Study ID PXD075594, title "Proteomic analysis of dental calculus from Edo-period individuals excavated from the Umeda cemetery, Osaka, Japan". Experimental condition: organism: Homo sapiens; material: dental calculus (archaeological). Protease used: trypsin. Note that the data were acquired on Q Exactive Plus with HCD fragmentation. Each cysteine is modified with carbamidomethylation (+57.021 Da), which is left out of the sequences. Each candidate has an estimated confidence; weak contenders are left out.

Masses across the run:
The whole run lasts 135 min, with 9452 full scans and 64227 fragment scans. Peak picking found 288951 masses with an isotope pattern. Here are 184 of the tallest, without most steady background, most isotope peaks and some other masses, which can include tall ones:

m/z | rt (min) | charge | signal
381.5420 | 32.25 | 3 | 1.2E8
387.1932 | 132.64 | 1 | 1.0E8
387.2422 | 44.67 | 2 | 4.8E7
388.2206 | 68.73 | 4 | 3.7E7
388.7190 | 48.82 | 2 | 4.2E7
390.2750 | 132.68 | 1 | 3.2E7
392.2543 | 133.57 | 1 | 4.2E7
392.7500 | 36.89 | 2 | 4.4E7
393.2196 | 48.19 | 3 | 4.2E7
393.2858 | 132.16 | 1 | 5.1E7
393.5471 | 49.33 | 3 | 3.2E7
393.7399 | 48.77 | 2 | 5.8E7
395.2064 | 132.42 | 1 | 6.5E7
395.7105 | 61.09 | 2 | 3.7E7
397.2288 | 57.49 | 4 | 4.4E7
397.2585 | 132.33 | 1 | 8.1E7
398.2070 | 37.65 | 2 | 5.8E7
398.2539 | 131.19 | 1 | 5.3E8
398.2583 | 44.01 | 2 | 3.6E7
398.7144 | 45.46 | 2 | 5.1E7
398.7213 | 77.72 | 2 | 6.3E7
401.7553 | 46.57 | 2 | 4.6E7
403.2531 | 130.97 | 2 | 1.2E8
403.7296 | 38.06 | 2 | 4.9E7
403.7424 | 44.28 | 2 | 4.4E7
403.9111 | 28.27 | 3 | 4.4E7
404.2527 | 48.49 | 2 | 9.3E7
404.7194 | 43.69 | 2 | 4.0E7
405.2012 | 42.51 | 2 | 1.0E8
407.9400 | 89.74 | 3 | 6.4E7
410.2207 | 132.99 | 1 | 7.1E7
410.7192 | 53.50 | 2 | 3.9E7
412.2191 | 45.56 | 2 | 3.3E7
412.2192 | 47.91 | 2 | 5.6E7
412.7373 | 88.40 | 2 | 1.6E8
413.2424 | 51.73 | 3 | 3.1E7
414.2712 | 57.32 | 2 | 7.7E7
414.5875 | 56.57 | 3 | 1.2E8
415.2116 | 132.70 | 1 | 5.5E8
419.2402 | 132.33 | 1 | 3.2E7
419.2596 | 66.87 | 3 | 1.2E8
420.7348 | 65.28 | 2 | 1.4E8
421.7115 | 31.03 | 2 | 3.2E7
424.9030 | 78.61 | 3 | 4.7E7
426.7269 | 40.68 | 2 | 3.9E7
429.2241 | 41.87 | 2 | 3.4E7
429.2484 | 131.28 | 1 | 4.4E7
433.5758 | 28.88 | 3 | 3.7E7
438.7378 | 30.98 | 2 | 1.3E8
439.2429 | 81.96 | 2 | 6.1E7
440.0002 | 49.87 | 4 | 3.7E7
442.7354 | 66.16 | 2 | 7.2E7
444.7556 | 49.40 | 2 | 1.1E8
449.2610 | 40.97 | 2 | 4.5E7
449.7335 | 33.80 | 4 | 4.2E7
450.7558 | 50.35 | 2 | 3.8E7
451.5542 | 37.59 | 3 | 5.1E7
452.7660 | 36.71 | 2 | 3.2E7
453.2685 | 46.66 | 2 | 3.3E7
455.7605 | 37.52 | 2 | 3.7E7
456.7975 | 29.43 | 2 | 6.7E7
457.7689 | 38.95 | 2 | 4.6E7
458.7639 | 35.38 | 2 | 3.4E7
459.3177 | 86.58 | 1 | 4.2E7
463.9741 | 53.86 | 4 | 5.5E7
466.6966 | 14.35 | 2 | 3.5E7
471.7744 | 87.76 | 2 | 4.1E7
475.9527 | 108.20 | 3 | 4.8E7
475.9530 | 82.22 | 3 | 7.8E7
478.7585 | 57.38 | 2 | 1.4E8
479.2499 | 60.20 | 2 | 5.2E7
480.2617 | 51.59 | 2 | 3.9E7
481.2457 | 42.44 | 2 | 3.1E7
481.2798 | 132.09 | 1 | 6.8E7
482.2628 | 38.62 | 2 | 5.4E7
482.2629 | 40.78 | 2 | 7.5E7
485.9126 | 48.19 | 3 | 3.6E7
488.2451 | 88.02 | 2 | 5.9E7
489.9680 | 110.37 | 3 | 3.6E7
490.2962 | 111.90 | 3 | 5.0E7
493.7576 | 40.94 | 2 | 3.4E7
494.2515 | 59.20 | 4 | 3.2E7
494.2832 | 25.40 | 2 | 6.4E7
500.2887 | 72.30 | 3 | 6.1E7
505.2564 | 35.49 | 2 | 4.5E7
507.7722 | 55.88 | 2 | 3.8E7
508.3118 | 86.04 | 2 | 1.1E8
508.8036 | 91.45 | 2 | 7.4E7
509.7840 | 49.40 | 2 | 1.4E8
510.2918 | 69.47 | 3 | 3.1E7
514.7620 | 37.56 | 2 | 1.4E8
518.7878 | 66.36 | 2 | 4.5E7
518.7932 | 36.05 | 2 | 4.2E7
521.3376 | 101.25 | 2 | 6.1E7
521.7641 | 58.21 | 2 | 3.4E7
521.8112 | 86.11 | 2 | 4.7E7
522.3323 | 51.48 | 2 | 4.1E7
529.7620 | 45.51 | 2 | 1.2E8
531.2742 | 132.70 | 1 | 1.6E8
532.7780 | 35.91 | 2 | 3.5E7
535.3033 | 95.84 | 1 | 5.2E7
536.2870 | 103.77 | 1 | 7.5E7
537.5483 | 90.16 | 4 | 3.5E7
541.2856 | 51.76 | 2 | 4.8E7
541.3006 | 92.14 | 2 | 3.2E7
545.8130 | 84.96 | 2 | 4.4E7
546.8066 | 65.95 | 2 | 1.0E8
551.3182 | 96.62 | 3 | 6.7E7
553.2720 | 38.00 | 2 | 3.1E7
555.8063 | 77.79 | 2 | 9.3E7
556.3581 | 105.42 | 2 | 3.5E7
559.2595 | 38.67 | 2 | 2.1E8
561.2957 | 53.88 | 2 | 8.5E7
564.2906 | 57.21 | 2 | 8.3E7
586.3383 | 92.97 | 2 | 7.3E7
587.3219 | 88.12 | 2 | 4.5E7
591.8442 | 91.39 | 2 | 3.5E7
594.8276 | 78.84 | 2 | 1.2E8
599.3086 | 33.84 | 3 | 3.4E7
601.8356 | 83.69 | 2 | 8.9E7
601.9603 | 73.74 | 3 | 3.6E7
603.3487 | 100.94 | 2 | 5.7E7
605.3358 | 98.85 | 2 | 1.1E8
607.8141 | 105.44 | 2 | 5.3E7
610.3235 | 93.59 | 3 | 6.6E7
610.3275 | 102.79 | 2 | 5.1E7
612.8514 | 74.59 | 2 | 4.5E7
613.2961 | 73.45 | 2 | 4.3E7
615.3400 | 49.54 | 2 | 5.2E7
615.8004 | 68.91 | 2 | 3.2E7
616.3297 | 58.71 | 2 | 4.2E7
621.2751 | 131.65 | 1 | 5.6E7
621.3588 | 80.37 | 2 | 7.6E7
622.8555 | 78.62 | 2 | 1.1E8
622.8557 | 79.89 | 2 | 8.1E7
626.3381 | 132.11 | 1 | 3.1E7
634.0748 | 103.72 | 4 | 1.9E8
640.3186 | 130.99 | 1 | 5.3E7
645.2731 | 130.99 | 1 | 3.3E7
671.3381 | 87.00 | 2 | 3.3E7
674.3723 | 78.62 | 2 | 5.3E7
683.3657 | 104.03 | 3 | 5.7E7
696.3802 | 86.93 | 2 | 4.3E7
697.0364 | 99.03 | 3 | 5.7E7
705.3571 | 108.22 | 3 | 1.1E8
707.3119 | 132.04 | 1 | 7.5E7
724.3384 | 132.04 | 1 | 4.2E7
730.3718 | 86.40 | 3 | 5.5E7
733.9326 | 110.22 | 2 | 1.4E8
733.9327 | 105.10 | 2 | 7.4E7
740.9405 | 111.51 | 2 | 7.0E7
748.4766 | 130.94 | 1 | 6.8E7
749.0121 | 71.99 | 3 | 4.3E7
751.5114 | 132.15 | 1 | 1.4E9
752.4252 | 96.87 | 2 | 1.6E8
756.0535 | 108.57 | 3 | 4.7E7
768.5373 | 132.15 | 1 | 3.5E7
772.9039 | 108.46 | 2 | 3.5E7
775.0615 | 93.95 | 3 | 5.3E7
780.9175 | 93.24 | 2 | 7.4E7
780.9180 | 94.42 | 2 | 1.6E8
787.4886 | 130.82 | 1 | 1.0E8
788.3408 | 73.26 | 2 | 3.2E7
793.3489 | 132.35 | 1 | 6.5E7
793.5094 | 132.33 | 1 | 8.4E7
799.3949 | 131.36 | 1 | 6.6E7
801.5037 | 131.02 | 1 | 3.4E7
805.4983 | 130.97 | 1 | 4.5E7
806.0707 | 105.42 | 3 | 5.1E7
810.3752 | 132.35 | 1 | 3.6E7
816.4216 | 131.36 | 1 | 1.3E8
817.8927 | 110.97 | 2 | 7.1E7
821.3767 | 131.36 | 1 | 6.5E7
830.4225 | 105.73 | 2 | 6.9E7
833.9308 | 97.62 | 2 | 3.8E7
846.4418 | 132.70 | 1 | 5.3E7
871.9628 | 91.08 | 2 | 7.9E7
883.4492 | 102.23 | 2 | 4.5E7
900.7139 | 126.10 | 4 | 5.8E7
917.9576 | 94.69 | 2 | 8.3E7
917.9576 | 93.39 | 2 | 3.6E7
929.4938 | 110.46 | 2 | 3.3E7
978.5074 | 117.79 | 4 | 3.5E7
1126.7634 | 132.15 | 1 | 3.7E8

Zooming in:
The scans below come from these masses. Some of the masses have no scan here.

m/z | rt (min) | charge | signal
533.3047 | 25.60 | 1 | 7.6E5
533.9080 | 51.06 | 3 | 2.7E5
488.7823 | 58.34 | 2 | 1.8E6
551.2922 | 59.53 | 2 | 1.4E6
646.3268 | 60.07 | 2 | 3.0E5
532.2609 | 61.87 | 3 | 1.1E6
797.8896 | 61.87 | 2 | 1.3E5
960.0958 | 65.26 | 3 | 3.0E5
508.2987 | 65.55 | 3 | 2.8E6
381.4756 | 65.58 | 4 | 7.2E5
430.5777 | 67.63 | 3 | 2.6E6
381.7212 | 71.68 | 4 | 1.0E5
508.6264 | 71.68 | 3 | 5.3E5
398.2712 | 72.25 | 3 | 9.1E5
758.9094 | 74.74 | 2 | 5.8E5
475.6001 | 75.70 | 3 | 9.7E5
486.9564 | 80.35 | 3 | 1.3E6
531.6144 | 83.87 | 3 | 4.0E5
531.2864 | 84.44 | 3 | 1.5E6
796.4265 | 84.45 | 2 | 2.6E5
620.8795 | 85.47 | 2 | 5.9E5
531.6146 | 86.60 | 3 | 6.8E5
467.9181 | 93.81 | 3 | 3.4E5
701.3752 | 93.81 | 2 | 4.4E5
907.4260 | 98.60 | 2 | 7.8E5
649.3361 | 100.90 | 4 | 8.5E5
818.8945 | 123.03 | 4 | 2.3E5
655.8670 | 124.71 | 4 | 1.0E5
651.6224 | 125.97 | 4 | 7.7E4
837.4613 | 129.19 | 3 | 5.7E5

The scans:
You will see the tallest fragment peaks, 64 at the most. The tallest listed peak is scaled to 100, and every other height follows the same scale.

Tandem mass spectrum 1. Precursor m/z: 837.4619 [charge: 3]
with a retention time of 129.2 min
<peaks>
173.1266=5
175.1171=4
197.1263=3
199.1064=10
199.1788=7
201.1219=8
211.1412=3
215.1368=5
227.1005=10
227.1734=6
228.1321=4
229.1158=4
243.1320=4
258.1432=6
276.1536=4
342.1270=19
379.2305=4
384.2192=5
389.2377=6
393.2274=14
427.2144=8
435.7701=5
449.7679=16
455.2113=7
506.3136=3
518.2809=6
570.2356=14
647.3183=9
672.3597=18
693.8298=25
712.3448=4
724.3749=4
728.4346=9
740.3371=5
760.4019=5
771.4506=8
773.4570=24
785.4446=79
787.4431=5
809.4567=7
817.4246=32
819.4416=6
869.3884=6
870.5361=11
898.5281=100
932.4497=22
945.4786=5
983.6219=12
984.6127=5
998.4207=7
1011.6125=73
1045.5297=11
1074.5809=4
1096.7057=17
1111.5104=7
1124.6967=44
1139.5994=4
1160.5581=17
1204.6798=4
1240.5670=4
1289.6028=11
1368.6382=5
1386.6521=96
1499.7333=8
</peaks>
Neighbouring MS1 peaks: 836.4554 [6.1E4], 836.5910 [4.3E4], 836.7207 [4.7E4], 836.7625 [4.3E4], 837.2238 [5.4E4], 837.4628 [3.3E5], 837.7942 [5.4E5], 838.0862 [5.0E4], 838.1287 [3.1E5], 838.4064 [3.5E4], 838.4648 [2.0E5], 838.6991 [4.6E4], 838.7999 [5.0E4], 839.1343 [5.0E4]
Assigned peaks:
276.1536,y2 +EK
389.2377,y3 +L
518.2809,y4 +Q[Deamidated]
647.3183,y5 +E
760.4019,y6 +L
817.4246,y7 +G
932.4497,y8 +N[Deamidated]
1045.5297,y9 +I
1160.5581,y10 +D
1289.6028,y11 +E
1386.6521,y12 +P
693.8298,y12++
1499.7333,y13 +L
672.3597,b6
785.4446,b7 +L
393.2274,b7++
898.5281,b8 +I
449.7679,b8++
1011.6125,b9 +L
506.3136,b9++
1124.6967,b10 +L
258.1432,y2-H2O
1368.6382,y12-H2O
384.2192,b7-H2O++
870.5361,a8
983.6219,a9
1096.7057,a10
173.1266,internal LS-CO
199.1064,internal PE-CO
199.1788,internal LL-CO
201.1219,internal LS
211.1412,internal LP
215.1368,internal LE-CO
227.1005,internal PE
227.1734,internal LL
229.1158,internal DL
243.1320,internal LE
342.1270,internal PED
455.2113,internal LPED
570.2356,internal PEDIN[Deamidated]
Potential peptides:
1. SRDLSLLILLPEDIN[Deamidated]GLEQ[Deamidated]LEK [0.99]

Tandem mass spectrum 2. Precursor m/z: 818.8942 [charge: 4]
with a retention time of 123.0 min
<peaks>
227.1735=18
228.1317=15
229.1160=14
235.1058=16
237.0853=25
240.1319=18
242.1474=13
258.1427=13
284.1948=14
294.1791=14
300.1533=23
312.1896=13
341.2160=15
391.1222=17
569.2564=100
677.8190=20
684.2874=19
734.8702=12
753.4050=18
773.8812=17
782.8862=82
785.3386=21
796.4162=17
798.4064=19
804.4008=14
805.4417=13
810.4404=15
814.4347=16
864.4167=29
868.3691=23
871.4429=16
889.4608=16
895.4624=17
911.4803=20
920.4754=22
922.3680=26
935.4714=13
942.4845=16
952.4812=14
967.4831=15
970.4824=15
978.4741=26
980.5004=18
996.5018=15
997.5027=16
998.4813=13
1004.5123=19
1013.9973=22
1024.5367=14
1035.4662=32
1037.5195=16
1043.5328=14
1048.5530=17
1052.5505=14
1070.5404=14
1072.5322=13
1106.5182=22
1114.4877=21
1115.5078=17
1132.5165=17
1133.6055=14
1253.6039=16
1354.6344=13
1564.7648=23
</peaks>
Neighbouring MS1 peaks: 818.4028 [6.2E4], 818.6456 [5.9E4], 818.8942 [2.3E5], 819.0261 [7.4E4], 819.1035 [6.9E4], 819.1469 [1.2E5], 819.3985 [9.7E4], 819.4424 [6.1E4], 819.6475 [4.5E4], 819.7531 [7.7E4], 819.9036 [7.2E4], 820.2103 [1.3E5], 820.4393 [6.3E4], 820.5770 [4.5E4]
Assigned peaks:
569.2564,y4
684.2874,y5 +D
785.3386,y6 +T
1035.4662,y8 +LH
1106.5182,y9 +A
1253.6039,y10 +F
1354.6344,y11 +T
677.8190,y11++
1564.7648,y13 +PI
782.8862,y13++
864.4167,y14++ +Y
978.4741,y16++ +DL
1013.9973,y17++ +A
1070.5404,y18++ +I
258.1427,b3 +GSL
1132.5165,b11
773.8812,y13-H2O++
240.1319,b3-H2O
1114.4877,b11-H2O
229.1160,internal DL
235.1058,internal AY
294.1791,internal PIT-H2O
300.1533,internal IAD
312.1896,internal PIT
Potential peptides:
1. GSLAM[Oxidation]SAYAYTIADLYPITFALHTDHCPR isolated at M+1 [0.90]

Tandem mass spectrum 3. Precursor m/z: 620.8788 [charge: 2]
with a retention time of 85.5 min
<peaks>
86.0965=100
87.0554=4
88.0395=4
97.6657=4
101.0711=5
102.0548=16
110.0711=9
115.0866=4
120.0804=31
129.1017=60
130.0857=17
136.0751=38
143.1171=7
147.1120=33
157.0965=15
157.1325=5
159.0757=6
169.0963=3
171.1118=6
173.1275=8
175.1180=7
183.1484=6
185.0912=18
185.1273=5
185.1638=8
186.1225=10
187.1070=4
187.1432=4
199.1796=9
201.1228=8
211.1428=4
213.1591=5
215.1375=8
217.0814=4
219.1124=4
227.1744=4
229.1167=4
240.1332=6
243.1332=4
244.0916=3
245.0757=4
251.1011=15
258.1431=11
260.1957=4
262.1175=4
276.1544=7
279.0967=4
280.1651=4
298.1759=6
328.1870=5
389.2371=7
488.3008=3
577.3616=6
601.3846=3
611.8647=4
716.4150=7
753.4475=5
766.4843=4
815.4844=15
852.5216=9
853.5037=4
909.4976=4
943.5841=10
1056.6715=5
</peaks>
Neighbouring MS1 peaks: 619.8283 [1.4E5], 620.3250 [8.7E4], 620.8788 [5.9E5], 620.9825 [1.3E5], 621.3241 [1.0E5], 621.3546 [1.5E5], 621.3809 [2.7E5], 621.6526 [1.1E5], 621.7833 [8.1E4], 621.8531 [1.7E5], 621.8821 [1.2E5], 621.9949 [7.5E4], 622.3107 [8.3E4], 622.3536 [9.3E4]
Assigned peaks:
147.1120,y1 +K
276.1544,y2 +E
389.2371,y3 +L
488.3008,y4 +V
601.3846,y5 +L
716.4150,y6 +D
815.4844,y7 +V
943.5841,y8 +K
1056.6715,y9 +L
577.3616,y10++ +P
185.0912,b2 +SP
298.1759,b3 +L
753.4475,b7
852.5216,b8 +V
129.1017,y1-H2O
130.0857,y1-NH3
258.1431,y2-H2O
280.1651,b3-H2O
157.0965,a2
611.8647,prec-H2O++
183.1484,internal PL-CO
185.1638,internal LV-CO
201.1228,internal DL-CO
211.1428,internal PL
213.1591,internal LV
215.1375,internal LE-CO
229.1167,internal DL
243.1332,internal LE
328.1870,internal VDL
86.0965,imm(L/I)
88.0395,imm(D)
102.0548,imm(E)
Potential peptides:
1. SPLKVDLVLEK [0.99]

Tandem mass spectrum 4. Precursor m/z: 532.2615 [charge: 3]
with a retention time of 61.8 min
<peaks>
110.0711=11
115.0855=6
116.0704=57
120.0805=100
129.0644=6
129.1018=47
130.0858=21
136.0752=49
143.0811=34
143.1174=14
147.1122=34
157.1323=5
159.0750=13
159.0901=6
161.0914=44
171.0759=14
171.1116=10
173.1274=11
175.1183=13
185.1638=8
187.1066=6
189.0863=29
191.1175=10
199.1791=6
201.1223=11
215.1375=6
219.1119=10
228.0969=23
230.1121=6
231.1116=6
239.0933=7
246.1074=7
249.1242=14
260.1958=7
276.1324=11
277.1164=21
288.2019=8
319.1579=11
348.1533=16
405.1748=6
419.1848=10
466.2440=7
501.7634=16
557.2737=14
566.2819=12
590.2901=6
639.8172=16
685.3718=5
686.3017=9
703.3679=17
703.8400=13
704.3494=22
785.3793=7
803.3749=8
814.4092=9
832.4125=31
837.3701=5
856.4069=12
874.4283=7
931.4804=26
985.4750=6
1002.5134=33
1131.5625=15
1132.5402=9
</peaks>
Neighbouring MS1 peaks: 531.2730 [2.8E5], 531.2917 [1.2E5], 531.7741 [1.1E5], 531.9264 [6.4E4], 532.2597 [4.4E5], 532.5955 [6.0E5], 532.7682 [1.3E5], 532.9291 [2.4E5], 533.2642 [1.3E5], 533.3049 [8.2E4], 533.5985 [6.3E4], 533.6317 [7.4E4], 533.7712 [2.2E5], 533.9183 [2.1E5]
Assigned peaks:
147.1122,y1 +K
319.1579,y3 +GD
590.2901,y5 +RD
703.3679,y6 +L
832.4125,y7 +E
931.4804,y8 +V
466.2440,y8++
1002.5134,y9 +A
501.7634,y9++
1131.5625,y10 +E
566.2819,y10++
639.8172,y11++ +F
703.8400,y13++ +GA
189.0863,b2 +ST
246.1074,b3 +G
129.1018,y1-H2O
130.0858,y1-NH3
814.4092,y7-H2O
557.2737,y10-H2O++
171.0759,b2-H2O
228.0969,b3-H2O
161.0914,a2
129.0644,internal GA
143.1174,internal AV-CO
159.0750,internal TG
171.1116,internal AV
191.1175,internal AF-CO
219.1119,internal AF
230.1121,internal TGA
249.1242,internal FE-CO
276.1324,internal GAF
277.1164,internal FE
348.1533,internal AFE
405.1748,internal GAFE
120.0805,imm(F)
Potential peptides:
1. STGAFEAVELRDGDK [0.99]

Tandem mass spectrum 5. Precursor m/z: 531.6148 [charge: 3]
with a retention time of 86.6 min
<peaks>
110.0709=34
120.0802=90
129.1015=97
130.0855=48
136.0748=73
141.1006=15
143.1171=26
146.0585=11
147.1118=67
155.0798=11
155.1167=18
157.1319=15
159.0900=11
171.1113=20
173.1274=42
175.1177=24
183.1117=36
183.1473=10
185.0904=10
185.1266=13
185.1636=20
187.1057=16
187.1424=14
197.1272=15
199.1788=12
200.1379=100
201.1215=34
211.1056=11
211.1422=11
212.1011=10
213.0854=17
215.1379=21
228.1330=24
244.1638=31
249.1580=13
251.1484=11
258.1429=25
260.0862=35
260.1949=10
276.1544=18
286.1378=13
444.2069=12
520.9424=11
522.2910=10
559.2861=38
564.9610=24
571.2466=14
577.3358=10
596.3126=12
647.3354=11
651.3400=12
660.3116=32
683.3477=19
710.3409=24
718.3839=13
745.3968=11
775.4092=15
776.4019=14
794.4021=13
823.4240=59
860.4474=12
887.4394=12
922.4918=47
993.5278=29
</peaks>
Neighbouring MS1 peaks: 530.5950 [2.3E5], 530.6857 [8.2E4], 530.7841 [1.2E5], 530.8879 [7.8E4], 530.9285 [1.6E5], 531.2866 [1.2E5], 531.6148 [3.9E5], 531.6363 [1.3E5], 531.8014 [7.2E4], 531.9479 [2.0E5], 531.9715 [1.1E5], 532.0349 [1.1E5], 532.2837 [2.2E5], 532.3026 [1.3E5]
Assigned peaks:
147.1118,y1 +K
276.1544,y2 +E
710.3409,y5 +YRN[Deamidated]
823.4240,y6 +I
922.4918,y7 +V
993.5278,y8 +A
683.3477,y12++
228.1330,b2 +NL
129.1015,y1-H2O
130.0855,y1-NH3
258.1429,y2-H2O
211.1056,b2-NH3
200.1379,a2
260.0862,internal SGD
286.1378,internal GDL
136.0748,imm(Y)
Potential peptides:
1. NLSGDLAVIYRN[Deamidated]EK [0.98]

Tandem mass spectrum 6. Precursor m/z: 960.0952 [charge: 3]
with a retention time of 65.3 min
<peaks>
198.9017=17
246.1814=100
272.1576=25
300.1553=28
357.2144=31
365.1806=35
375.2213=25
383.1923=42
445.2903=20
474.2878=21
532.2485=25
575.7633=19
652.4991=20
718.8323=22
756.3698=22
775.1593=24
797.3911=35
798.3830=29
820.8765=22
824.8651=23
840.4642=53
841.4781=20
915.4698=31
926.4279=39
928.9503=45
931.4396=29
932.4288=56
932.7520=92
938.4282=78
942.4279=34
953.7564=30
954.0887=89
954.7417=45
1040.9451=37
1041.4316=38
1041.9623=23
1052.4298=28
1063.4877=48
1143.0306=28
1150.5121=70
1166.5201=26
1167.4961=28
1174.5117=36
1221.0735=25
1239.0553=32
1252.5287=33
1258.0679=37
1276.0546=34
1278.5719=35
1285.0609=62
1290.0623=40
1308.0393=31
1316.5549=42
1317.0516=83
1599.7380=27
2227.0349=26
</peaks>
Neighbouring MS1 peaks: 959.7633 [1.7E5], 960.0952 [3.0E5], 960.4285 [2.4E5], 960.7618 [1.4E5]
Assigned peaks:
246.1814,y2 +VK
375.2213,y3 +E
474.2878,y4 +V
797.3911,y6 +YC
926.4279,y7 +E
1063.4877,y8 +H
532.2485,y8++
1150.5121,y9 +S
575.7633,y9++
1278.5719,y10 +Q
718.8323,y12++ +SA
1174.5117,y20++
1239.0553,y21++ +E
300.1553,b3 +EGL
1166.5201,b10
1040.9451,b19++
1316.5549,b23++
357.2144,y3-H2O
383.1923,b4-H2O
1308.0393,b23-NH3++
272.1576,a3
938.4282,prec-CH4SO+++
953.7564,prec-H2O+++
954.0887,prec-NH3+++
1317.0516,b23++ M+1
Potential peptides:
1. EGLTETTYRDAGM[Oxidation]SAQSHEYCVEVK isolated at M+1 [0.99]

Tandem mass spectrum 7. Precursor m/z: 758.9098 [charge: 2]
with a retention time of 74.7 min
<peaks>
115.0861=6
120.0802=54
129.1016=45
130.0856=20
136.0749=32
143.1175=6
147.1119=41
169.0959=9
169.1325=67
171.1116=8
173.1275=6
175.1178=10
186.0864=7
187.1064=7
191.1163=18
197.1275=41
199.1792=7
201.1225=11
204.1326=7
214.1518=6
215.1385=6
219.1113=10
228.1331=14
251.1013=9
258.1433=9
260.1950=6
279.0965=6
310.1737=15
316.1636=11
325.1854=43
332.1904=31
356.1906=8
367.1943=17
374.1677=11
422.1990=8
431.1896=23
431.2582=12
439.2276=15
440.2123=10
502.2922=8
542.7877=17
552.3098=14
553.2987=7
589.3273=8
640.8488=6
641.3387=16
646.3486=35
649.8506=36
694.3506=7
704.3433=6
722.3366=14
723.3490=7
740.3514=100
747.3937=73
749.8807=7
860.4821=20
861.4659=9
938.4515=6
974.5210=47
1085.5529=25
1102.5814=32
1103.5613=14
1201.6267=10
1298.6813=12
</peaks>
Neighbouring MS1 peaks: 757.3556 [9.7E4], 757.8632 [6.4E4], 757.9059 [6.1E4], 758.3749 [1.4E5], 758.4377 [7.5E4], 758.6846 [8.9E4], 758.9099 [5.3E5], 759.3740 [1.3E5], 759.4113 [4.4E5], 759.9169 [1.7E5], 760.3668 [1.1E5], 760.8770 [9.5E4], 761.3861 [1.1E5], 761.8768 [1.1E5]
Assigned peaks:
147.1119,y1 +K
332.1904,y3 +GQ
431.2582,y4 +V
502.2922,y5 +A
589.3273,y6 +S
646.3486,y7 +G
747.3937,y8 +T
860.4821,y9 +L
974.5210,y10 +N
1102.5814,y11 +Q
649.8506,y13++ +PV
219.1113,b2 +FA
316.1636,b3 +P
129.1016,y1-H2O
130.0856,y1-NH3
258.1433,y2-NH3
1085.5529,y11-NH3
542.7877,y11-H2O++
640.8488,y13-H2O++
641.3387,y13-NH3++
191.1163,a2
143.1175,internal AV-CO
169.0959,internal AP
169.1325,internal PV-CO
171.1116,internal AV
186.0864,internal GQ
197.1275,internal PV
215.1385,internal LT
228.1331,internal VQ
325.1854,internal PVQ
356.1906,internal QNL
439.2276,internal PVQN
552.3098,internal PVQNL
120.0802,imm(F)
Potential peptides:
1. FAPVQNLTGSAVGQK [0.99]

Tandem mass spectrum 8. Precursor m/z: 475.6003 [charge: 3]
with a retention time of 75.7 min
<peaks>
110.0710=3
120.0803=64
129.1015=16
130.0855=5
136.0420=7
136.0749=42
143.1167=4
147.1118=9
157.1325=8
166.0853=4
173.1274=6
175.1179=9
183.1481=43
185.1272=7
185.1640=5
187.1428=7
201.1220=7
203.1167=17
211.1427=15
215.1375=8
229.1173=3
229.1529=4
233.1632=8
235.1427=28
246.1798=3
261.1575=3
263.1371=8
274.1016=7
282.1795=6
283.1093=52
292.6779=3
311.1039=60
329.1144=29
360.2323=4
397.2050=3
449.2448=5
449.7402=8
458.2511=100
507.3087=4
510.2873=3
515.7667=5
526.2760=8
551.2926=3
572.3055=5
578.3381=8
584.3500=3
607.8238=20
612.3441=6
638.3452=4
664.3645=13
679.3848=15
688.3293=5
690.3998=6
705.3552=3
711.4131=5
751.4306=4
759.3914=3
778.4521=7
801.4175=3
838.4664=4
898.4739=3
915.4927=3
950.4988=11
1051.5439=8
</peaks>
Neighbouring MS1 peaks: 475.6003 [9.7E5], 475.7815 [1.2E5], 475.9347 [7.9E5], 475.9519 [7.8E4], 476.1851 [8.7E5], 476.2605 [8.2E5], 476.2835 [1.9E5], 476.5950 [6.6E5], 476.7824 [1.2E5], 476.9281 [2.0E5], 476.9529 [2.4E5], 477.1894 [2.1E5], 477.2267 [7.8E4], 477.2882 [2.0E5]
Assigned peaks:
175.1179,y1 +R
705.3552,y6
915.4927,y8 +PL
458.2511,y8++
515.7667,y9++ +D
572.3055,y10++ +L
607.8238,y11++ +A
664.3645,y12++ +L
211.1427,b2 +PL
282.1795,b3 +A
510.2873,b5 +LD
688.3293,y6-NH3
801.4175,y7-NH3
898.4739,y8-NH3
449.2448,y8-H2O++
449.7402,y8-NH3++
183.1481,a2
397.2050,internal ALDP
612.3441,internal PLGTSR
Potential peptides:
1. PLALDPLGTSRER [0.99]

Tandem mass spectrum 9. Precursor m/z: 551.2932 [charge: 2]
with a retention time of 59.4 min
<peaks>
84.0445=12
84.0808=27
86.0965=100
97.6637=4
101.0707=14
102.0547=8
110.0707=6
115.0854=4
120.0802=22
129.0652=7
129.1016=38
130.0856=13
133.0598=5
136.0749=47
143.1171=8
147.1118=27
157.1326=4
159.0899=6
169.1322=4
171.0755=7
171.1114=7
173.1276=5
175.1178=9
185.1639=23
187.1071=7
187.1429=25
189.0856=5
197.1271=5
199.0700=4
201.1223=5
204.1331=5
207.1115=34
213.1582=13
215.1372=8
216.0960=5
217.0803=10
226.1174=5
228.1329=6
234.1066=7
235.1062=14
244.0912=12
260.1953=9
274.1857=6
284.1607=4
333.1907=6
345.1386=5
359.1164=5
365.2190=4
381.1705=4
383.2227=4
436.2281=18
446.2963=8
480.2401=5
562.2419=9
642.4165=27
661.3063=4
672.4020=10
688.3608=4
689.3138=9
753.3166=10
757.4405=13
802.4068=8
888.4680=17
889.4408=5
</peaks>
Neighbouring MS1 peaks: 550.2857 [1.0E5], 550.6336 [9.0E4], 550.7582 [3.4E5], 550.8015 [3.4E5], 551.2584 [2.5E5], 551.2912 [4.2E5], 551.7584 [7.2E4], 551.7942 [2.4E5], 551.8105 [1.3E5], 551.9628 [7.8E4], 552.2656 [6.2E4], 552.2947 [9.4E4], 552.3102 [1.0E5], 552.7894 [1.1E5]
Assigned peaks:
147.1118,y1 +K
260.1953,y2 +L
446.2963,y4 +SV
642.4165,y6 +PV
757.4405,y7 +D
217.0803,b2 +TD
345.1386,b3 +Q
129.1016,y1-H2O
130.0856,y1-NH3
199.0700,b2-H2O
189.0856,a2
284.1607,internal PVS
359.1164,internal DQD
84.0445,imm(Q-NH3)
84.0808,imm(K-NH3)
86.0965,imm(L/I)
101.0707,imm(Q)
Potential peptides:
1. TDQDPVSVLK [0.99]

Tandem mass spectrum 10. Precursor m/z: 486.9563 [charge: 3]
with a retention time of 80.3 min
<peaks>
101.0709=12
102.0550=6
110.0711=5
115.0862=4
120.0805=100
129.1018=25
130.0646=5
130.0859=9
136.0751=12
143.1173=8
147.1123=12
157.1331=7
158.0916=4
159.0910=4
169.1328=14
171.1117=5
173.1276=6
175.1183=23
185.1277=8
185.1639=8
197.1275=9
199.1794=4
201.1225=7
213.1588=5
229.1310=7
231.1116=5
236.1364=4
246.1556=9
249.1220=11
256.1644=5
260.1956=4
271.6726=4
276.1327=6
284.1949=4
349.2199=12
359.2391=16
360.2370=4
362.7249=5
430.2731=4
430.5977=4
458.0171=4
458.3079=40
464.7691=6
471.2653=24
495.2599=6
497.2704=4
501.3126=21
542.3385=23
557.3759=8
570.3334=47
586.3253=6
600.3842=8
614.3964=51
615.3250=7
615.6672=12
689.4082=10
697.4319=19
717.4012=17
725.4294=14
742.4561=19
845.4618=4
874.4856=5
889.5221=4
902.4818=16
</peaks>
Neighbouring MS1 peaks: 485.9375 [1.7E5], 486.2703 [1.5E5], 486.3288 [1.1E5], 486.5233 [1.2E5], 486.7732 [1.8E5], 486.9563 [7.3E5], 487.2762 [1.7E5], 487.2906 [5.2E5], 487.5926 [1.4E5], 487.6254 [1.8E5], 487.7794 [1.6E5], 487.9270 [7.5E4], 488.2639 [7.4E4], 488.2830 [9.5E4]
Assigned peaks:
175.1183,y1 +R
246.1556,y2 +A
359.2391,y3 +I
458.3079,y4 +V
557.3759,y5 +V
614.3964,y6 +G
742.4561,y7 +Q
889.5221,y8 +F
471.2653,b4
236.1364,b4++
570.3334,b5 +V
717.4012,b6 +F
845.4618,b7 +Q
902.4818,b8 +G
158.0916,y1-NH3
229.1310,y2-NH3
725.4294,y7-NH3
542.3385,a5
689.4082,a6
874.4856,a8
157.1331,internal IA-CO
185.1277,internal IA
185.1639,internal VI-CO
213.1588,internal VI
256.1644,internal GVV
276.1327,internal FQ
284.1949,internal VIA
101.0709,imm(Q)
120.0805,imm(F)
Potential peptides:
1. SRVQVFQGVVIAR [0.99]

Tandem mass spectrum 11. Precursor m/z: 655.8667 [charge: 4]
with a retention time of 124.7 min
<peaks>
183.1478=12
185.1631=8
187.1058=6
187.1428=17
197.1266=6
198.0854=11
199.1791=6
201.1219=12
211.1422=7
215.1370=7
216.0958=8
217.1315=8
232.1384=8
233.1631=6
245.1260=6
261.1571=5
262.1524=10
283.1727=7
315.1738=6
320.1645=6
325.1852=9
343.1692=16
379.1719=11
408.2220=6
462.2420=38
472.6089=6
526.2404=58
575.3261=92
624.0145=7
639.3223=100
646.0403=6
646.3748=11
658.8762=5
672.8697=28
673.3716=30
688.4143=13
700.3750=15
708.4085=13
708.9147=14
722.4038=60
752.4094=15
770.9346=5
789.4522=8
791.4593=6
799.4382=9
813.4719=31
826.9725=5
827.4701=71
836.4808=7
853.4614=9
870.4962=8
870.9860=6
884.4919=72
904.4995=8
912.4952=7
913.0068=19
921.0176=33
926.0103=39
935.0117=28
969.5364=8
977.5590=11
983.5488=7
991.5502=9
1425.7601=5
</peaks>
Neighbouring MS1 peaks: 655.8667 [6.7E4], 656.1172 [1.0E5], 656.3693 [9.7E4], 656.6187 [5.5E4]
Assigned peaks:
232.1384,y2 +GR
379.1719,y3 +M[Oxidation]
526.2404,y4 +F
639.3223,y5 +I
320.1645,y5++
752.4094,y6 +I
853.4614,y7 +T
343.1692,b3 +AN[Deamidated]R
700.3750,b6 +PFL
799.4382,b7 +V
672.8697,b11++
722.4038,b12++ +V
770.9346,b13++ +P
827.4701,b14++ +L
884.4919,b15++ +N
935.0117,b16++ +T
991.5502,b17++ +I
462.2420,y4-CH4SO
575.3261,y5-CH4SO
789.4522,y7-CH4SO
926.0103,b16-H2O++
315.1738,a3
183.1478,internal PL-CO
187.1428,internal TI-CO
197.1266,internal VP
198.0854,internal NT-H2O
211.1422,internal PL
215.1370,internal TI
216.0958,internal NT
217.1315,internal PF-CO
233.1631,internal FL-CO
245.1260,internal PF
261.1571,internal FL
325.1852,internal PLN
673.3716,b11++ M+1
Potential peptides:
1. AN[Deamidated]RPFLVFIREVPLNTIIFM[Oxidation]GR [0.95]

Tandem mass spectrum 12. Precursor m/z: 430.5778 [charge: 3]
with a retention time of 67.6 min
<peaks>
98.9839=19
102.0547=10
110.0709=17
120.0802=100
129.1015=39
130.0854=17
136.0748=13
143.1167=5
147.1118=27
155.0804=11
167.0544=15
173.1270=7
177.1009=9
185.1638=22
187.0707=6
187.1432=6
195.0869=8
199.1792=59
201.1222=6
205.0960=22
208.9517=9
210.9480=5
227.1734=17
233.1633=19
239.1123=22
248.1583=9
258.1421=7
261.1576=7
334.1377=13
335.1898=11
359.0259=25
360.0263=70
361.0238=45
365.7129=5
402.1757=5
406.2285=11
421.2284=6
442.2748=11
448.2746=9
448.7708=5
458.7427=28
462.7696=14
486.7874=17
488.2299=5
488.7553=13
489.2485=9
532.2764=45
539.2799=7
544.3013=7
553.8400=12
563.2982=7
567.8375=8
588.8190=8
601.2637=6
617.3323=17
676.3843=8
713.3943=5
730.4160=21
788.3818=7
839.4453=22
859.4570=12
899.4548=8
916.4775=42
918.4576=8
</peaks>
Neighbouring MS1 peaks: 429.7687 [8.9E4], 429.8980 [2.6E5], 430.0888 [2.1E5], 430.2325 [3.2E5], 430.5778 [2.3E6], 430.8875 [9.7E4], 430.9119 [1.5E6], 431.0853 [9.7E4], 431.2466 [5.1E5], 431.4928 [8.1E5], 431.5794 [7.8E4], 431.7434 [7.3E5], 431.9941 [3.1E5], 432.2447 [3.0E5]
Assigned peaks:
147.1118,y1 +K
617.3323,y5
730.4160,y6 +I
365.7129,y6++
859.4570,y7 +E
916.4775,y8 +G
458.7427,y8++
532.2764,y9++ +F
588.8190,y10++ +L
227.1734,b2 +IL
129.1015,y1-H2O
130.0854,y1-NH3
258.1421,y2-NH3
713.3943,y6-NH3
421.2284,y7-H2O++
899.4548,y8-NH3
563.2982,b10-H2O++
199.1792,a2
177.1009,internal FG-CO
187.0707,internal GE
205.0960,internal FG
233.1633,internal LF-CO
261.1576,internal LF
334.1377,internal FGE
102.0547,imm(E)
120.0802,imm(F)
Potential peptides:
1. ILFGEIERGQK [0.50]
2. ILFGELERGQK [0.50]

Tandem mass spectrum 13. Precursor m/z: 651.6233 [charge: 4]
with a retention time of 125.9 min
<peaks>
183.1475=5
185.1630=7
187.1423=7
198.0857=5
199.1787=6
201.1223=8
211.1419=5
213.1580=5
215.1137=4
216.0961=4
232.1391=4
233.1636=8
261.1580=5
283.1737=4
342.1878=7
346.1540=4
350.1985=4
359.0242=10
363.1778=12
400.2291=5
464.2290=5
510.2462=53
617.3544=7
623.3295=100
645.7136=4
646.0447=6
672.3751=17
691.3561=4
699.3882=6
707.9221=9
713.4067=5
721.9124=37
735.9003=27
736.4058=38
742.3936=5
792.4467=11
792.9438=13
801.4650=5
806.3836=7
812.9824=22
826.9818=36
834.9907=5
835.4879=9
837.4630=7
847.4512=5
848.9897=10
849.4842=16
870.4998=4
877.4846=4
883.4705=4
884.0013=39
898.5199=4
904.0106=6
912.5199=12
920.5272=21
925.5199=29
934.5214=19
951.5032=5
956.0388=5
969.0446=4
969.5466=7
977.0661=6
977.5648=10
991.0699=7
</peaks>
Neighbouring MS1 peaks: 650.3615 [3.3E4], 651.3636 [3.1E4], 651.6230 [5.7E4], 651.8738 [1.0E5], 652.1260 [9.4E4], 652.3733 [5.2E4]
Assigned peaks:
232.1391,y2 +GR
363.1778,y3 +M
510.2462,y4 +F
623.3295,y5 +I
736.4058,y6 +I
837.4630,y7 +T
951.5032,y8 +N
342.1878,b3 +ANR
699.3882,b6 +PFL
350.1985,b6++
672.3751,b11++
721.9124,b12++ +V
826.9818,b14++ +PL
884.0013,b15++ +N
934.5214,b16++ +T
991.0699,b17++ +I
215.1137,y2-NH3
346.1540,y3-NH3
713.4067,b12-NH3++
925.5199,b16-H2O++
183.1475,internal PL-CO
185.1630,internal LV-CO
198.0857,internal NT-H2O
211.1419,internal PL
213.1580,internal LV
216.0961,internal NT
233.1636,internal FL-CO
261.1580,internal FL
Potential peptides:
1. ANRPFLVFIREVPLNTIIFMGR [0.99]

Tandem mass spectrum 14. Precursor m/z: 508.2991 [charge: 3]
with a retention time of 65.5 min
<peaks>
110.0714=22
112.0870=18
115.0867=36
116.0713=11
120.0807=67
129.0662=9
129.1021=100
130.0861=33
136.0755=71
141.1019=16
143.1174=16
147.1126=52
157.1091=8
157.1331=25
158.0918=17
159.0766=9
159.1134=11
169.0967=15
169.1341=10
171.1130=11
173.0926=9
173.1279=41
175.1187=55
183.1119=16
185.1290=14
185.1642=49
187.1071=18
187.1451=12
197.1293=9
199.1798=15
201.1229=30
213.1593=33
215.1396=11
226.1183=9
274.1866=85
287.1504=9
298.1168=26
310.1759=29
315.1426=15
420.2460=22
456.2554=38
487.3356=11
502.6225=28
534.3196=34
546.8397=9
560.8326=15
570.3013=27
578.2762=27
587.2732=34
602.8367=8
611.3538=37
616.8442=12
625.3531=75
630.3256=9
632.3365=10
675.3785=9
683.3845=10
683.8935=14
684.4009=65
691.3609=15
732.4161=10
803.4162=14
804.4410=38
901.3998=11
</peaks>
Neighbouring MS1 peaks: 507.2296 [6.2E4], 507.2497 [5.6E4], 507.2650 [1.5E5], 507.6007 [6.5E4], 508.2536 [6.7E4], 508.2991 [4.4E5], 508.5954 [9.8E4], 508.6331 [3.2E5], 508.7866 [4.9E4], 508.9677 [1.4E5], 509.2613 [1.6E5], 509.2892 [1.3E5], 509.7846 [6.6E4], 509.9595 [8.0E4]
Assigned peaks:
175.1187,y1 +R
274.1866,y2 +V
684.4009,y6
534.3196,y9++ +NIR
683.8935,y12++ +ALD
456.2554,b4
570.3013,b5 +N
683.3845,b6 +I
420.2460,b7++ +R
560.8326,b10++ +PAL
625.3531,b11++ +E
157.1091,y1-H2O
158.0918,y1-NH3
675.3785,y12-NH3++
616.8442,b11-NH3++
502.6225,prec-NH3+++
112.0870,imm(R-NH3)
Potential peptides:
1. RALDNIRPALEVR [0.99]

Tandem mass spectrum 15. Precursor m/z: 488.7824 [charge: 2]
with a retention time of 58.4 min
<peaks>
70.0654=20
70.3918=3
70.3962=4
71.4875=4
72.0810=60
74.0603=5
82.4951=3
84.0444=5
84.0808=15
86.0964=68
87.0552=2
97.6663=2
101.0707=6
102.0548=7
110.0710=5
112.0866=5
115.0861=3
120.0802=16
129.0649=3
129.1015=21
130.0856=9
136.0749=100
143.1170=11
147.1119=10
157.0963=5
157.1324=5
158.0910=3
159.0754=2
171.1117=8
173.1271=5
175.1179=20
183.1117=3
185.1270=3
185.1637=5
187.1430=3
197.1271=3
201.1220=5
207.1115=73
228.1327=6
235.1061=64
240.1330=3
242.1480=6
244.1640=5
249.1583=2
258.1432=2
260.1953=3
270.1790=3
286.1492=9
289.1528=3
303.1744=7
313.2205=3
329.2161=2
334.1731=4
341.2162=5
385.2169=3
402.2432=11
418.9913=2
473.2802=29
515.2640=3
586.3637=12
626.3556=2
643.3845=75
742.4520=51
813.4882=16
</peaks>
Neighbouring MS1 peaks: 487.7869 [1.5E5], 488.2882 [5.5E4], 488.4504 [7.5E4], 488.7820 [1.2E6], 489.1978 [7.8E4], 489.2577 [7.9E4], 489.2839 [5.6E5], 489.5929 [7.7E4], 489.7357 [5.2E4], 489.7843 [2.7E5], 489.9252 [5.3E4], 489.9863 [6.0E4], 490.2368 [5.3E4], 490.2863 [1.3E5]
Assigned peaks:
175.1179,y1 +R
303.1744,y2 +Q
402.2432,y3 +V
473.2802,y4 +A
586.3637,y5 +L
643.3845,y6 +G
742.4520,y7 +V
813.4882,y8 +A
235.1061,b2 +YA
334.1731,b3 +V
158.0910,y1-NH3
286.1492,y2-NH3
385.2169,y3-NH3
626.3556,y6-NH3
207.1115,a2
129.1015,internal VG-CO
143.1170,internal AV-CO
157.0963,internal VG
157.1324,internal LA-CO
171.1117,internal AV
185.1270,internal LA
228.1327,internal VQ
242.1480,internal GLA
270.1790,internal VGL
341.2162,internal AVGL
72.0810,imm(V)
84.0444,imm(Q-NH3)
86.0964,imm(L/I)
101.0707,imm(Q)
112.0866,imm(R-NH3)
136.0749,imm(Y)
Potential peptides:
1. YAVGLAVQR [0.99]

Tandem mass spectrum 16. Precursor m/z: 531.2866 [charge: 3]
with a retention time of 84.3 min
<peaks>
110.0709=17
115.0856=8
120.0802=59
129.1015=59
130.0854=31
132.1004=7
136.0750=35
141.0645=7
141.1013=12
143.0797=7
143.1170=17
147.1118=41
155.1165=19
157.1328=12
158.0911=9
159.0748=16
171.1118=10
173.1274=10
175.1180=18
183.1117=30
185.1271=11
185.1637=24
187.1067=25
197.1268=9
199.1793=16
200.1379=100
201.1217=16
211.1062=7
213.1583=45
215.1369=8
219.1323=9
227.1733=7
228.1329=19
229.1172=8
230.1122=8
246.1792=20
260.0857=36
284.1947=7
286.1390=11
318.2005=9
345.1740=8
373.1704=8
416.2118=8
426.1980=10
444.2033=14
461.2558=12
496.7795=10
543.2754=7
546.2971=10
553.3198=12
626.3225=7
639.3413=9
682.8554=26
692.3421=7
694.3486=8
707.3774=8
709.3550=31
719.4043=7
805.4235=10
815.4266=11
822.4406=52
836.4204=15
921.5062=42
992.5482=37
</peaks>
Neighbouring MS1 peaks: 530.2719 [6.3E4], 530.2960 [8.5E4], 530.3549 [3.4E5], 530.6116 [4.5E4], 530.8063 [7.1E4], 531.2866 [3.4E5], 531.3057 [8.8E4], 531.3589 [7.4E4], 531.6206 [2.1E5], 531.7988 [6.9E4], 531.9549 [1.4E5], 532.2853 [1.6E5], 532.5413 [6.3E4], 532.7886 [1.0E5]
Compared with scan 5, the neutral mass is about 0.98 Da lighter. Recurring here: that scan's b2 and y1. Shifted by that mass, divided by the ion's charge: that scan's y5 to 709.3550, y6 to 822.4406, y7 to 921.5062, y8 to 992.5482, y12++ to 682.8554.
Assigned peaks:
147.1118,y1 +K
546.2971,y4 +RNE
709.3550,y5 +Y
822.4406,y6 +I
921.5062,y7 +V
461.2558,y7++
992.5482,y8 +A
496.7795,y8++
553.3198,y9++ +L
639.3413,y11++ +GD
682.8554,y12++ +S
228.1329,b2 +NL
129.1015,y1-H2O
130.0854,y1-NH3
373.1704,y3-NH3
692.3421,y5-NH3
805.4235,y6-NH3
211.1062,b2-NH3
200.1379,a2
143.1170,internal AV-CO
157.1328,internal LA-CO
171.1118,internal AV
173.1274,internal LS-CO
183.1117,internal LS-H2O
185.1271,internal LA
185.1637,internal VI-CO
201.1217,internal LS
213.1583,internal VI
229.1172,internal DL
260.0857,internal SGD
284.1947,internal LAV
286.1390,internal GDL
136.0750,imm(Y)
Potential peptides:
1. NLSGDLAVIYRNEK [0.99]

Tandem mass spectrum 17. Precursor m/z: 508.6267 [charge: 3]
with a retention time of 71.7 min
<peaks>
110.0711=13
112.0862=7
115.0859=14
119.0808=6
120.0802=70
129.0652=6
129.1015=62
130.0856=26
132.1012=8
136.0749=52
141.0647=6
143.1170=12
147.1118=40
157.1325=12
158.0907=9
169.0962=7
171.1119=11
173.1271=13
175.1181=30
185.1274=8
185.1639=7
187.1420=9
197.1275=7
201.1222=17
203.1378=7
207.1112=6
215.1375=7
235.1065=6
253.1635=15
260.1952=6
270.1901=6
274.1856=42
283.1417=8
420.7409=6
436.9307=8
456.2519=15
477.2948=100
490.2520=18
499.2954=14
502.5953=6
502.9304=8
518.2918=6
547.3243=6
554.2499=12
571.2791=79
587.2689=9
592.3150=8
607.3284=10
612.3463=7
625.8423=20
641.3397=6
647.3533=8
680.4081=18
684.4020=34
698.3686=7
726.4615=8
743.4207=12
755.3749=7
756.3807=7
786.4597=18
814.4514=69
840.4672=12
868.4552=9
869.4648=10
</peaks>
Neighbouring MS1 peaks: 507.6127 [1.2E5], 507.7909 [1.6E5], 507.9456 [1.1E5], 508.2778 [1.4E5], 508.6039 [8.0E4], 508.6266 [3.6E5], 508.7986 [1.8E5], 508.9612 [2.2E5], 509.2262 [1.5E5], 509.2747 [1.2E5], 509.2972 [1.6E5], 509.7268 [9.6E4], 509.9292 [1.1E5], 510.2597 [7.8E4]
Compared with scan 14, the neutral mass is about 0.98 Da heavier. Shared peaks include scan 14's b4, y1, y2 and y6. Moved by the same mass, divided by the ion's charge: that scan's b5 to 571.2791, b7++ to 420.7409, b11++ to 625.8423.
Assigned peaks:
175.1181,y1 +R
274.1856,y2 +V
684.4020,y6
477.2948,y8++ +IR
592.3150,y10++ +DN[Deamidated]
456.2519,b4
571.2791,b5 +N[Deamidated]
840.4672,b7 +IR
420.7409,b7++
625.8423,b11++
158.0907,y1-NH3
554.2499,b5-NH3
112.0862,imm(R-NH3)
Potential peptides:
1. RALDN[Deamidated]IRPALEVR [0.99]

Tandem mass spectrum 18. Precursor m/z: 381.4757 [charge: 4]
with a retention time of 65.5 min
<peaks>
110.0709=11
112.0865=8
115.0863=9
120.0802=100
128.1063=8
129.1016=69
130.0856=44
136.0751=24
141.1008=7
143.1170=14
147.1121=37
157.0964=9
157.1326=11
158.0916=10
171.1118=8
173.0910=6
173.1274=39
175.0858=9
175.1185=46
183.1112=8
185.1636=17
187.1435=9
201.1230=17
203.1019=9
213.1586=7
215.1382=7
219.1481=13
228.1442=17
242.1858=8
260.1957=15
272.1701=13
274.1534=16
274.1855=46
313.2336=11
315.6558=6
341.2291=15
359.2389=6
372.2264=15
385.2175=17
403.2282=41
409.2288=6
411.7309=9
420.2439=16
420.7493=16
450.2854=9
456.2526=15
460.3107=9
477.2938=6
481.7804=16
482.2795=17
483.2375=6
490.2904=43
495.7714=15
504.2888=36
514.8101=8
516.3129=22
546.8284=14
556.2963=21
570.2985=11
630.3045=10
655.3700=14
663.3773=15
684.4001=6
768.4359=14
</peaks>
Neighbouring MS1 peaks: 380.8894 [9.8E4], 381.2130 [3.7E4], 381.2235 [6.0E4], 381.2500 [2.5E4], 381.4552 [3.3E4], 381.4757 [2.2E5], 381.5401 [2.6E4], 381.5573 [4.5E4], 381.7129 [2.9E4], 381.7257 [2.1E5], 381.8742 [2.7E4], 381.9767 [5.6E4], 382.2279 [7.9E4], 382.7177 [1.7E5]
The same neutral mass as scan 14, in a different charge state and at about the same time. Shared peaks include scan 14's b4, b5, b7++, y1, y2 and y6.
Assigned peaks:
175.1185,y1 +R
274.1855,y2 +V
403.2282,y3 +E
516.3129,y4 +L
684.4001,y6 +PA
420.7493,y7++ +R
477.2938,y8++ +I
228.1442,b2 +RA
341.2291,b3 +L
456.2526,b4 +D
570.2985,b5 +N
420.2439,b7++ +IR
504.2888,b9++ +PA
158.0916,y1-NH3
385.2175,y3-H2O
411.7309,b7-NH3++
495.7714,b9-NH3++
313.2336,a3
112.0865,imm(R-NH3)
Potential peptides:
1. RALDNIRPALEVR [0.99]

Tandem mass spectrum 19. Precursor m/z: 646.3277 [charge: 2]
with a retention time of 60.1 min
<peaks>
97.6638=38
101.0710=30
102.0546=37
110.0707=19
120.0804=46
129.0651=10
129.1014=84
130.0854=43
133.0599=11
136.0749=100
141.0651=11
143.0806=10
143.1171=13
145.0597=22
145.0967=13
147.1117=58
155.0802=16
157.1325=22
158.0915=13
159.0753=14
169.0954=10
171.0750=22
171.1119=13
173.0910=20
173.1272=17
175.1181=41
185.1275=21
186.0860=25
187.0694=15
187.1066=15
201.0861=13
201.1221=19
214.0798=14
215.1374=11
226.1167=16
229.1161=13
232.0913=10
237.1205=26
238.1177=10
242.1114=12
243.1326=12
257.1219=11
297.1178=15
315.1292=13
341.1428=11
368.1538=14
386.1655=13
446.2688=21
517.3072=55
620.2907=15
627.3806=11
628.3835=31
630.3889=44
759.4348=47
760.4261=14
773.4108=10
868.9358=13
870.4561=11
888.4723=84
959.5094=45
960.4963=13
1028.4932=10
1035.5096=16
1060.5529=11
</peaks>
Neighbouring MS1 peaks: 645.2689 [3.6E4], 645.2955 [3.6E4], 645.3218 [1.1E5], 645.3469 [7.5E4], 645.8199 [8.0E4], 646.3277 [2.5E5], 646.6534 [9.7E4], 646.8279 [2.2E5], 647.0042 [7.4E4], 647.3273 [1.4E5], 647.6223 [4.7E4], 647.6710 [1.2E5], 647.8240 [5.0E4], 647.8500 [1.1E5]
Assigned peaks:
175.1181,y1 +R
446.2688,y4 +TAV
517.3072,y5 +A
630.3889,y6 +I
759.4348,y7 +E
888.4723,y8 +E
959.5094,y9 +A
1060.5529,y10 +T
145.0597,b2 +SG
232.0913,b3 +S
158.0915,y1-NH3
870.4561,y8-H2O
214.0798,b3-H2O
315.1292,b4-H2O
386.1655,b5-H2O
102.0546,imm(E)
Potential peptides:
1. SGSTAEEIATAVR [0.99]

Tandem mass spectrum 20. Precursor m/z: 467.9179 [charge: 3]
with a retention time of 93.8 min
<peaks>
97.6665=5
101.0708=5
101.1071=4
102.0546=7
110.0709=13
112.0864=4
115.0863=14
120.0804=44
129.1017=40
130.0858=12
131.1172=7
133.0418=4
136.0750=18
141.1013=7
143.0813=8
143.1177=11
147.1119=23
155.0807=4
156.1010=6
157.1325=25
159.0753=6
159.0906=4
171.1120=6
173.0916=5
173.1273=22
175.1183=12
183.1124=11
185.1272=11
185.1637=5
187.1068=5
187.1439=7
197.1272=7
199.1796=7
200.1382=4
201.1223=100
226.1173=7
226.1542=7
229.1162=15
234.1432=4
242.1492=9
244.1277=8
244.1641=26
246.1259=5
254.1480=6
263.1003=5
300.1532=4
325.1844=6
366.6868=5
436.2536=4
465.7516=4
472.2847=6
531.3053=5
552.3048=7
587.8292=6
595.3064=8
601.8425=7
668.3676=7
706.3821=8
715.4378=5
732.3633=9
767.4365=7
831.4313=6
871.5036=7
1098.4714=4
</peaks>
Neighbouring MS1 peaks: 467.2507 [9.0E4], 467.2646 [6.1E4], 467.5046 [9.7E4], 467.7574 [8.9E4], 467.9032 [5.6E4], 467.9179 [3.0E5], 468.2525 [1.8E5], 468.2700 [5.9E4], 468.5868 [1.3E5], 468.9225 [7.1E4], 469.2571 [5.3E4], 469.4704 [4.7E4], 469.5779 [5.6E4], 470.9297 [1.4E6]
Assigned peaks:
147.1119,y1 +K
234.1432,y2 +S
595.3064,y5 +TIM[Oxidation]
732.3633,y6 +H
366.6868,y6++
831.4313,y7 +V
465.7516,y8++ +V
229.1162,b2 +DI
300.1532,b3 +A
129.1017,y1-H2O
130.0858,y1-NH3
531.3053,y5-CH4SO
668.3676,y6-CH4SO
767.4365,y7-CH4SO
201.1223,a2
226.1173,internal AAT-H2O
244.1277,internal AAT
101.1071,imm(K)
110.0709,imm(H)
Potential peptides:
1. DIAATVVHTIM[Oxidation]SK [0.99]

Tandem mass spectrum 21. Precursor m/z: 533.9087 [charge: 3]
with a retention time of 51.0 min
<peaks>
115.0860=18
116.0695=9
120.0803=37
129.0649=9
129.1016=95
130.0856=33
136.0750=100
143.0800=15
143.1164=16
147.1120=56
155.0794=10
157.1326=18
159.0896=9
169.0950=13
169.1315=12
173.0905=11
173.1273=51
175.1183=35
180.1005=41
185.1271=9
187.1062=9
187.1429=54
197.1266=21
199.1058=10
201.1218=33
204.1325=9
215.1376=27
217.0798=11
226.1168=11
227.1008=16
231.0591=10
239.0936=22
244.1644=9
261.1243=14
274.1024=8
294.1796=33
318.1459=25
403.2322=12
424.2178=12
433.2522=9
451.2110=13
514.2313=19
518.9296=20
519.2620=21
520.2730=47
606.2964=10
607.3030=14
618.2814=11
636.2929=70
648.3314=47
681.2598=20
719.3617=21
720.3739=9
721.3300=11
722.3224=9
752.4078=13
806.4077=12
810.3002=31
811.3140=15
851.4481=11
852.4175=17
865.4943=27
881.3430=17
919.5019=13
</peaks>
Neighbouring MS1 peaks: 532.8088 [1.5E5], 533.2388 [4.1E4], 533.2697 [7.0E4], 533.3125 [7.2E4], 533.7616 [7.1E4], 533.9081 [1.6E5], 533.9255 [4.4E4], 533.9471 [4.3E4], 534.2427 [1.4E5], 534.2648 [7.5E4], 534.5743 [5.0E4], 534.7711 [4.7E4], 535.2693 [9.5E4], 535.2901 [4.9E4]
Assigned peaks:
147.1120,y1 +K
294.1796,y2 +F
520.2730,y4 +PE
648.3314,y6 +GA
719.3617,y7 +A
451.2110,b3 +RFM[Oxidation]
681.2598,b5 +DD
810.3002,b6 +Q[Deamidated]
881.3430,b7 +A
129.1016,y1-H2O
130.0856,y1-NH3
226.1168,internal GAP
120.0803,imm(F)
Potential peptides:
1. RFM[Oxidation]DDQ[Deamidated]AAGAPEFK [0.99]

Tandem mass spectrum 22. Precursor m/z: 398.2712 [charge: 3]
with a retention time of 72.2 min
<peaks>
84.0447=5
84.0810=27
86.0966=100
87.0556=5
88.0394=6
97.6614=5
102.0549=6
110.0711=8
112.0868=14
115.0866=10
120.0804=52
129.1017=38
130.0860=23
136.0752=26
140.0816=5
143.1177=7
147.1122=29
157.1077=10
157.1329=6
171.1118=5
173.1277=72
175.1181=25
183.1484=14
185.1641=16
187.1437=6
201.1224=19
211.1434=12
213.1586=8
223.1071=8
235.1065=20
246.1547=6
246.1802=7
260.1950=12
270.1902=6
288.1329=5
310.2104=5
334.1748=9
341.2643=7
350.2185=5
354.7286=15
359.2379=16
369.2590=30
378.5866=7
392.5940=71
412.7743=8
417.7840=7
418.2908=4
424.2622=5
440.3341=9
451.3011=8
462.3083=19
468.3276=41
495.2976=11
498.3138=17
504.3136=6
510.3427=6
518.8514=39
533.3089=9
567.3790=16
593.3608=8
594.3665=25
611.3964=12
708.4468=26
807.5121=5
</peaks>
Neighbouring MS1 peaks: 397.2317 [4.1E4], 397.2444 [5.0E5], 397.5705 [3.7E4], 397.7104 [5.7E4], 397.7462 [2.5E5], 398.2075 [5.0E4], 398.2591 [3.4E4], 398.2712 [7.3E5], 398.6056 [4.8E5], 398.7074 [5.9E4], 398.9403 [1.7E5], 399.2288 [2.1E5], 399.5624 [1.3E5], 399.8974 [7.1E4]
Assigned peaks:
175.1181,y1 +R
246.1547,y2 +A
359.2379,y3 +L
412.7743,y7++
462.3083,y8++ +V
518.8514,y9++ +L
270.1902,b2 +RL
369.2590,b3 +V
468.3276,b4 +V
417.7840,b7++ +PLR
157.1077,y1-H2O
498.3138,y4-NH3
611.3964,y5-NH3
708.4468,y6-NH3
354.7286,y6-NH3++
807.5121,y7-NH3
451.3011,b4-NH3
341.2643,a3
440.3341,a4
392.5940,prec-NH3+++
183.1484,internal PL-CO
185.1641,internal LV-CO
211.1434,internal PL
213.1586,internal LV
310.2104,internal VPL
86.0966,imm(L/I)
112.0868,imm(R-NH3)
Potential peptides:
1. RLVVPLRLAR [0.99]

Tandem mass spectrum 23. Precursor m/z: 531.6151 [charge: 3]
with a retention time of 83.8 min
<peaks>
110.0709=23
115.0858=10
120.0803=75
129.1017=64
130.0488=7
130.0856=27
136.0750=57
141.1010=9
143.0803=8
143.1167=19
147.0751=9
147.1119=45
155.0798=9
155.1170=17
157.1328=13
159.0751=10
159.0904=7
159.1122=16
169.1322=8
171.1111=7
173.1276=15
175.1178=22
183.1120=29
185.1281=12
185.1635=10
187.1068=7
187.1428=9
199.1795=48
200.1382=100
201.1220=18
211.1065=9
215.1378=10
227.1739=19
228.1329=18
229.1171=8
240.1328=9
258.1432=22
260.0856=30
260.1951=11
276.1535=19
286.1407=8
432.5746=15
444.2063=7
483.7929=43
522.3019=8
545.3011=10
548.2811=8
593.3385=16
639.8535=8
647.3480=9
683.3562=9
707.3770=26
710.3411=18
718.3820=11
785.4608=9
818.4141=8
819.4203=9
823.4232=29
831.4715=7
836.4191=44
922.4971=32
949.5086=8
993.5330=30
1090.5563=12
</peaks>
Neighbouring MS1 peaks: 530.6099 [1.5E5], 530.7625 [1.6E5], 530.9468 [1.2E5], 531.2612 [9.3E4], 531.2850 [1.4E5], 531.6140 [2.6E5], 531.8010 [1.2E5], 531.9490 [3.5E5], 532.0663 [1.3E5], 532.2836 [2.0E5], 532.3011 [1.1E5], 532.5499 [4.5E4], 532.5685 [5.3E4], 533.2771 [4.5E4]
The same precursor as scan 5, but 3 min earlier. Recurring here: that scan's b2, y1, y2, y5, y6, y7, y8 and y12++.
Assigned peaks:
147.1119,y1 +K
276.1535,y2 +E
710.3411,y5 +YRN[Deamidated]
823.4232,y6 +I
922.4971,y7 +V
993.5330,y8 +A
683.3562,y12++
228.1329,b2 +NL
129.1017,y1-H2O
130.0856,y1-NH3
258.1432,y2-H2O
545.3011,y9-NH3++
211.1065,b2-NH3
200.1382,a2
260.0856,internal SGD
286.1407,internal GDL
548.2811,internal IYRN[Deamidated]
136.0750,imm(Y)
Potential peptides:
1. NLSGDLAVIYRN[Deamidated]EK [0.98]

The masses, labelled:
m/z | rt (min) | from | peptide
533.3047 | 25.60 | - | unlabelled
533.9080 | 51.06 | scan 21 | RFM[Oxidation]DDQ[Deamidated]AAGAPEFK
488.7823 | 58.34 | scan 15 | YAVGLAVQR
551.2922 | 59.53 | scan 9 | TDQDPVSVLK
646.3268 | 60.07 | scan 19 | SGSTAEEIATAVR
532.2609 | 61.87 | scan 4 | STGAFEAVELRDGDK
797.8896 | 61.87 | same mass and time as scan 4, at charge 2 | STGAFEAVELRDGDK
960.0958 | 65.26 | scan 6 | EGLTETTYRDAGM[Oxidation]SAQSHEYCVEVK isolated at M+1
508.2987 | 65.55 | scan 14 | RALDNIRPALEVR
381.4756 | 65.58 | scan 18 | RALDNIRPALEVR
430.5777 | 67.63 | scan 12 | ILFGEIERGQK (I or L uncertain)
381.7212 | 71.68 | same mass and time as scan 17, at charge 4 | RALDN[Deamidated]IRPALEVR
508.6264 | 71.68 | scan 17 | RALDN[Deamidated]IRPALEVR
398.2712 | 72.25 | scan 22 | RLVVPLRLAR
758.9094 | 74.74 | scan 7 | FAPVQNLTGSAVGQK
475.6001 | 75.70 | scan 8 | PLALDPLGTSRER
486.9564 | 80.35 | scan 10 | SRVQVFQGVVIAR
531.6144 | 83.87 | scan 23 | NLSGDLAVIYRN[Deamidated]EK
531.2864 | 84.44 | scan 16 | NLSGDLAVIYRNEK
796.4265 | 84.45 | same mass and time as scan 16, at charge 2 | NLSGDLAVIYRNEK
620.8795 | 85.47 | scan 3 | SPLKVDLVLEK
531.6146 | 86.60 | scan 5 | NLSGDLAVIYRN[Deamidated]EK
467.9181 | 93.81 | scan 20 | DIAATVVHTIM[Oxidation]SK
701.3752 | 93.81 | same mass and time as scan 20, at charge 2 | DIAATVVHTIM[Oxidation]SK
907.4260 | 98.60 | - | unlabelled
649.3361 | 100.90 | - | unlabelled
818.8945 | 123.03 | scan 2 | GSLAM[Oxidation]SAYAYTIADLYPITFALHTDHCPR isolated at M+1
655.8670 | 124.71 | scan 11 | AN[Deamidated]RPFLVFIREVPLNTIIFM[Oxidation]GR
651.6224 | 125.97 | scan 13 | ANRPFLVFIREVPLNTIIFMGR
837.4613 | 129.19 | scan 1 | SRDLSLLILLPEDIN[Deamidated]GLEQ[Deamidated]LEK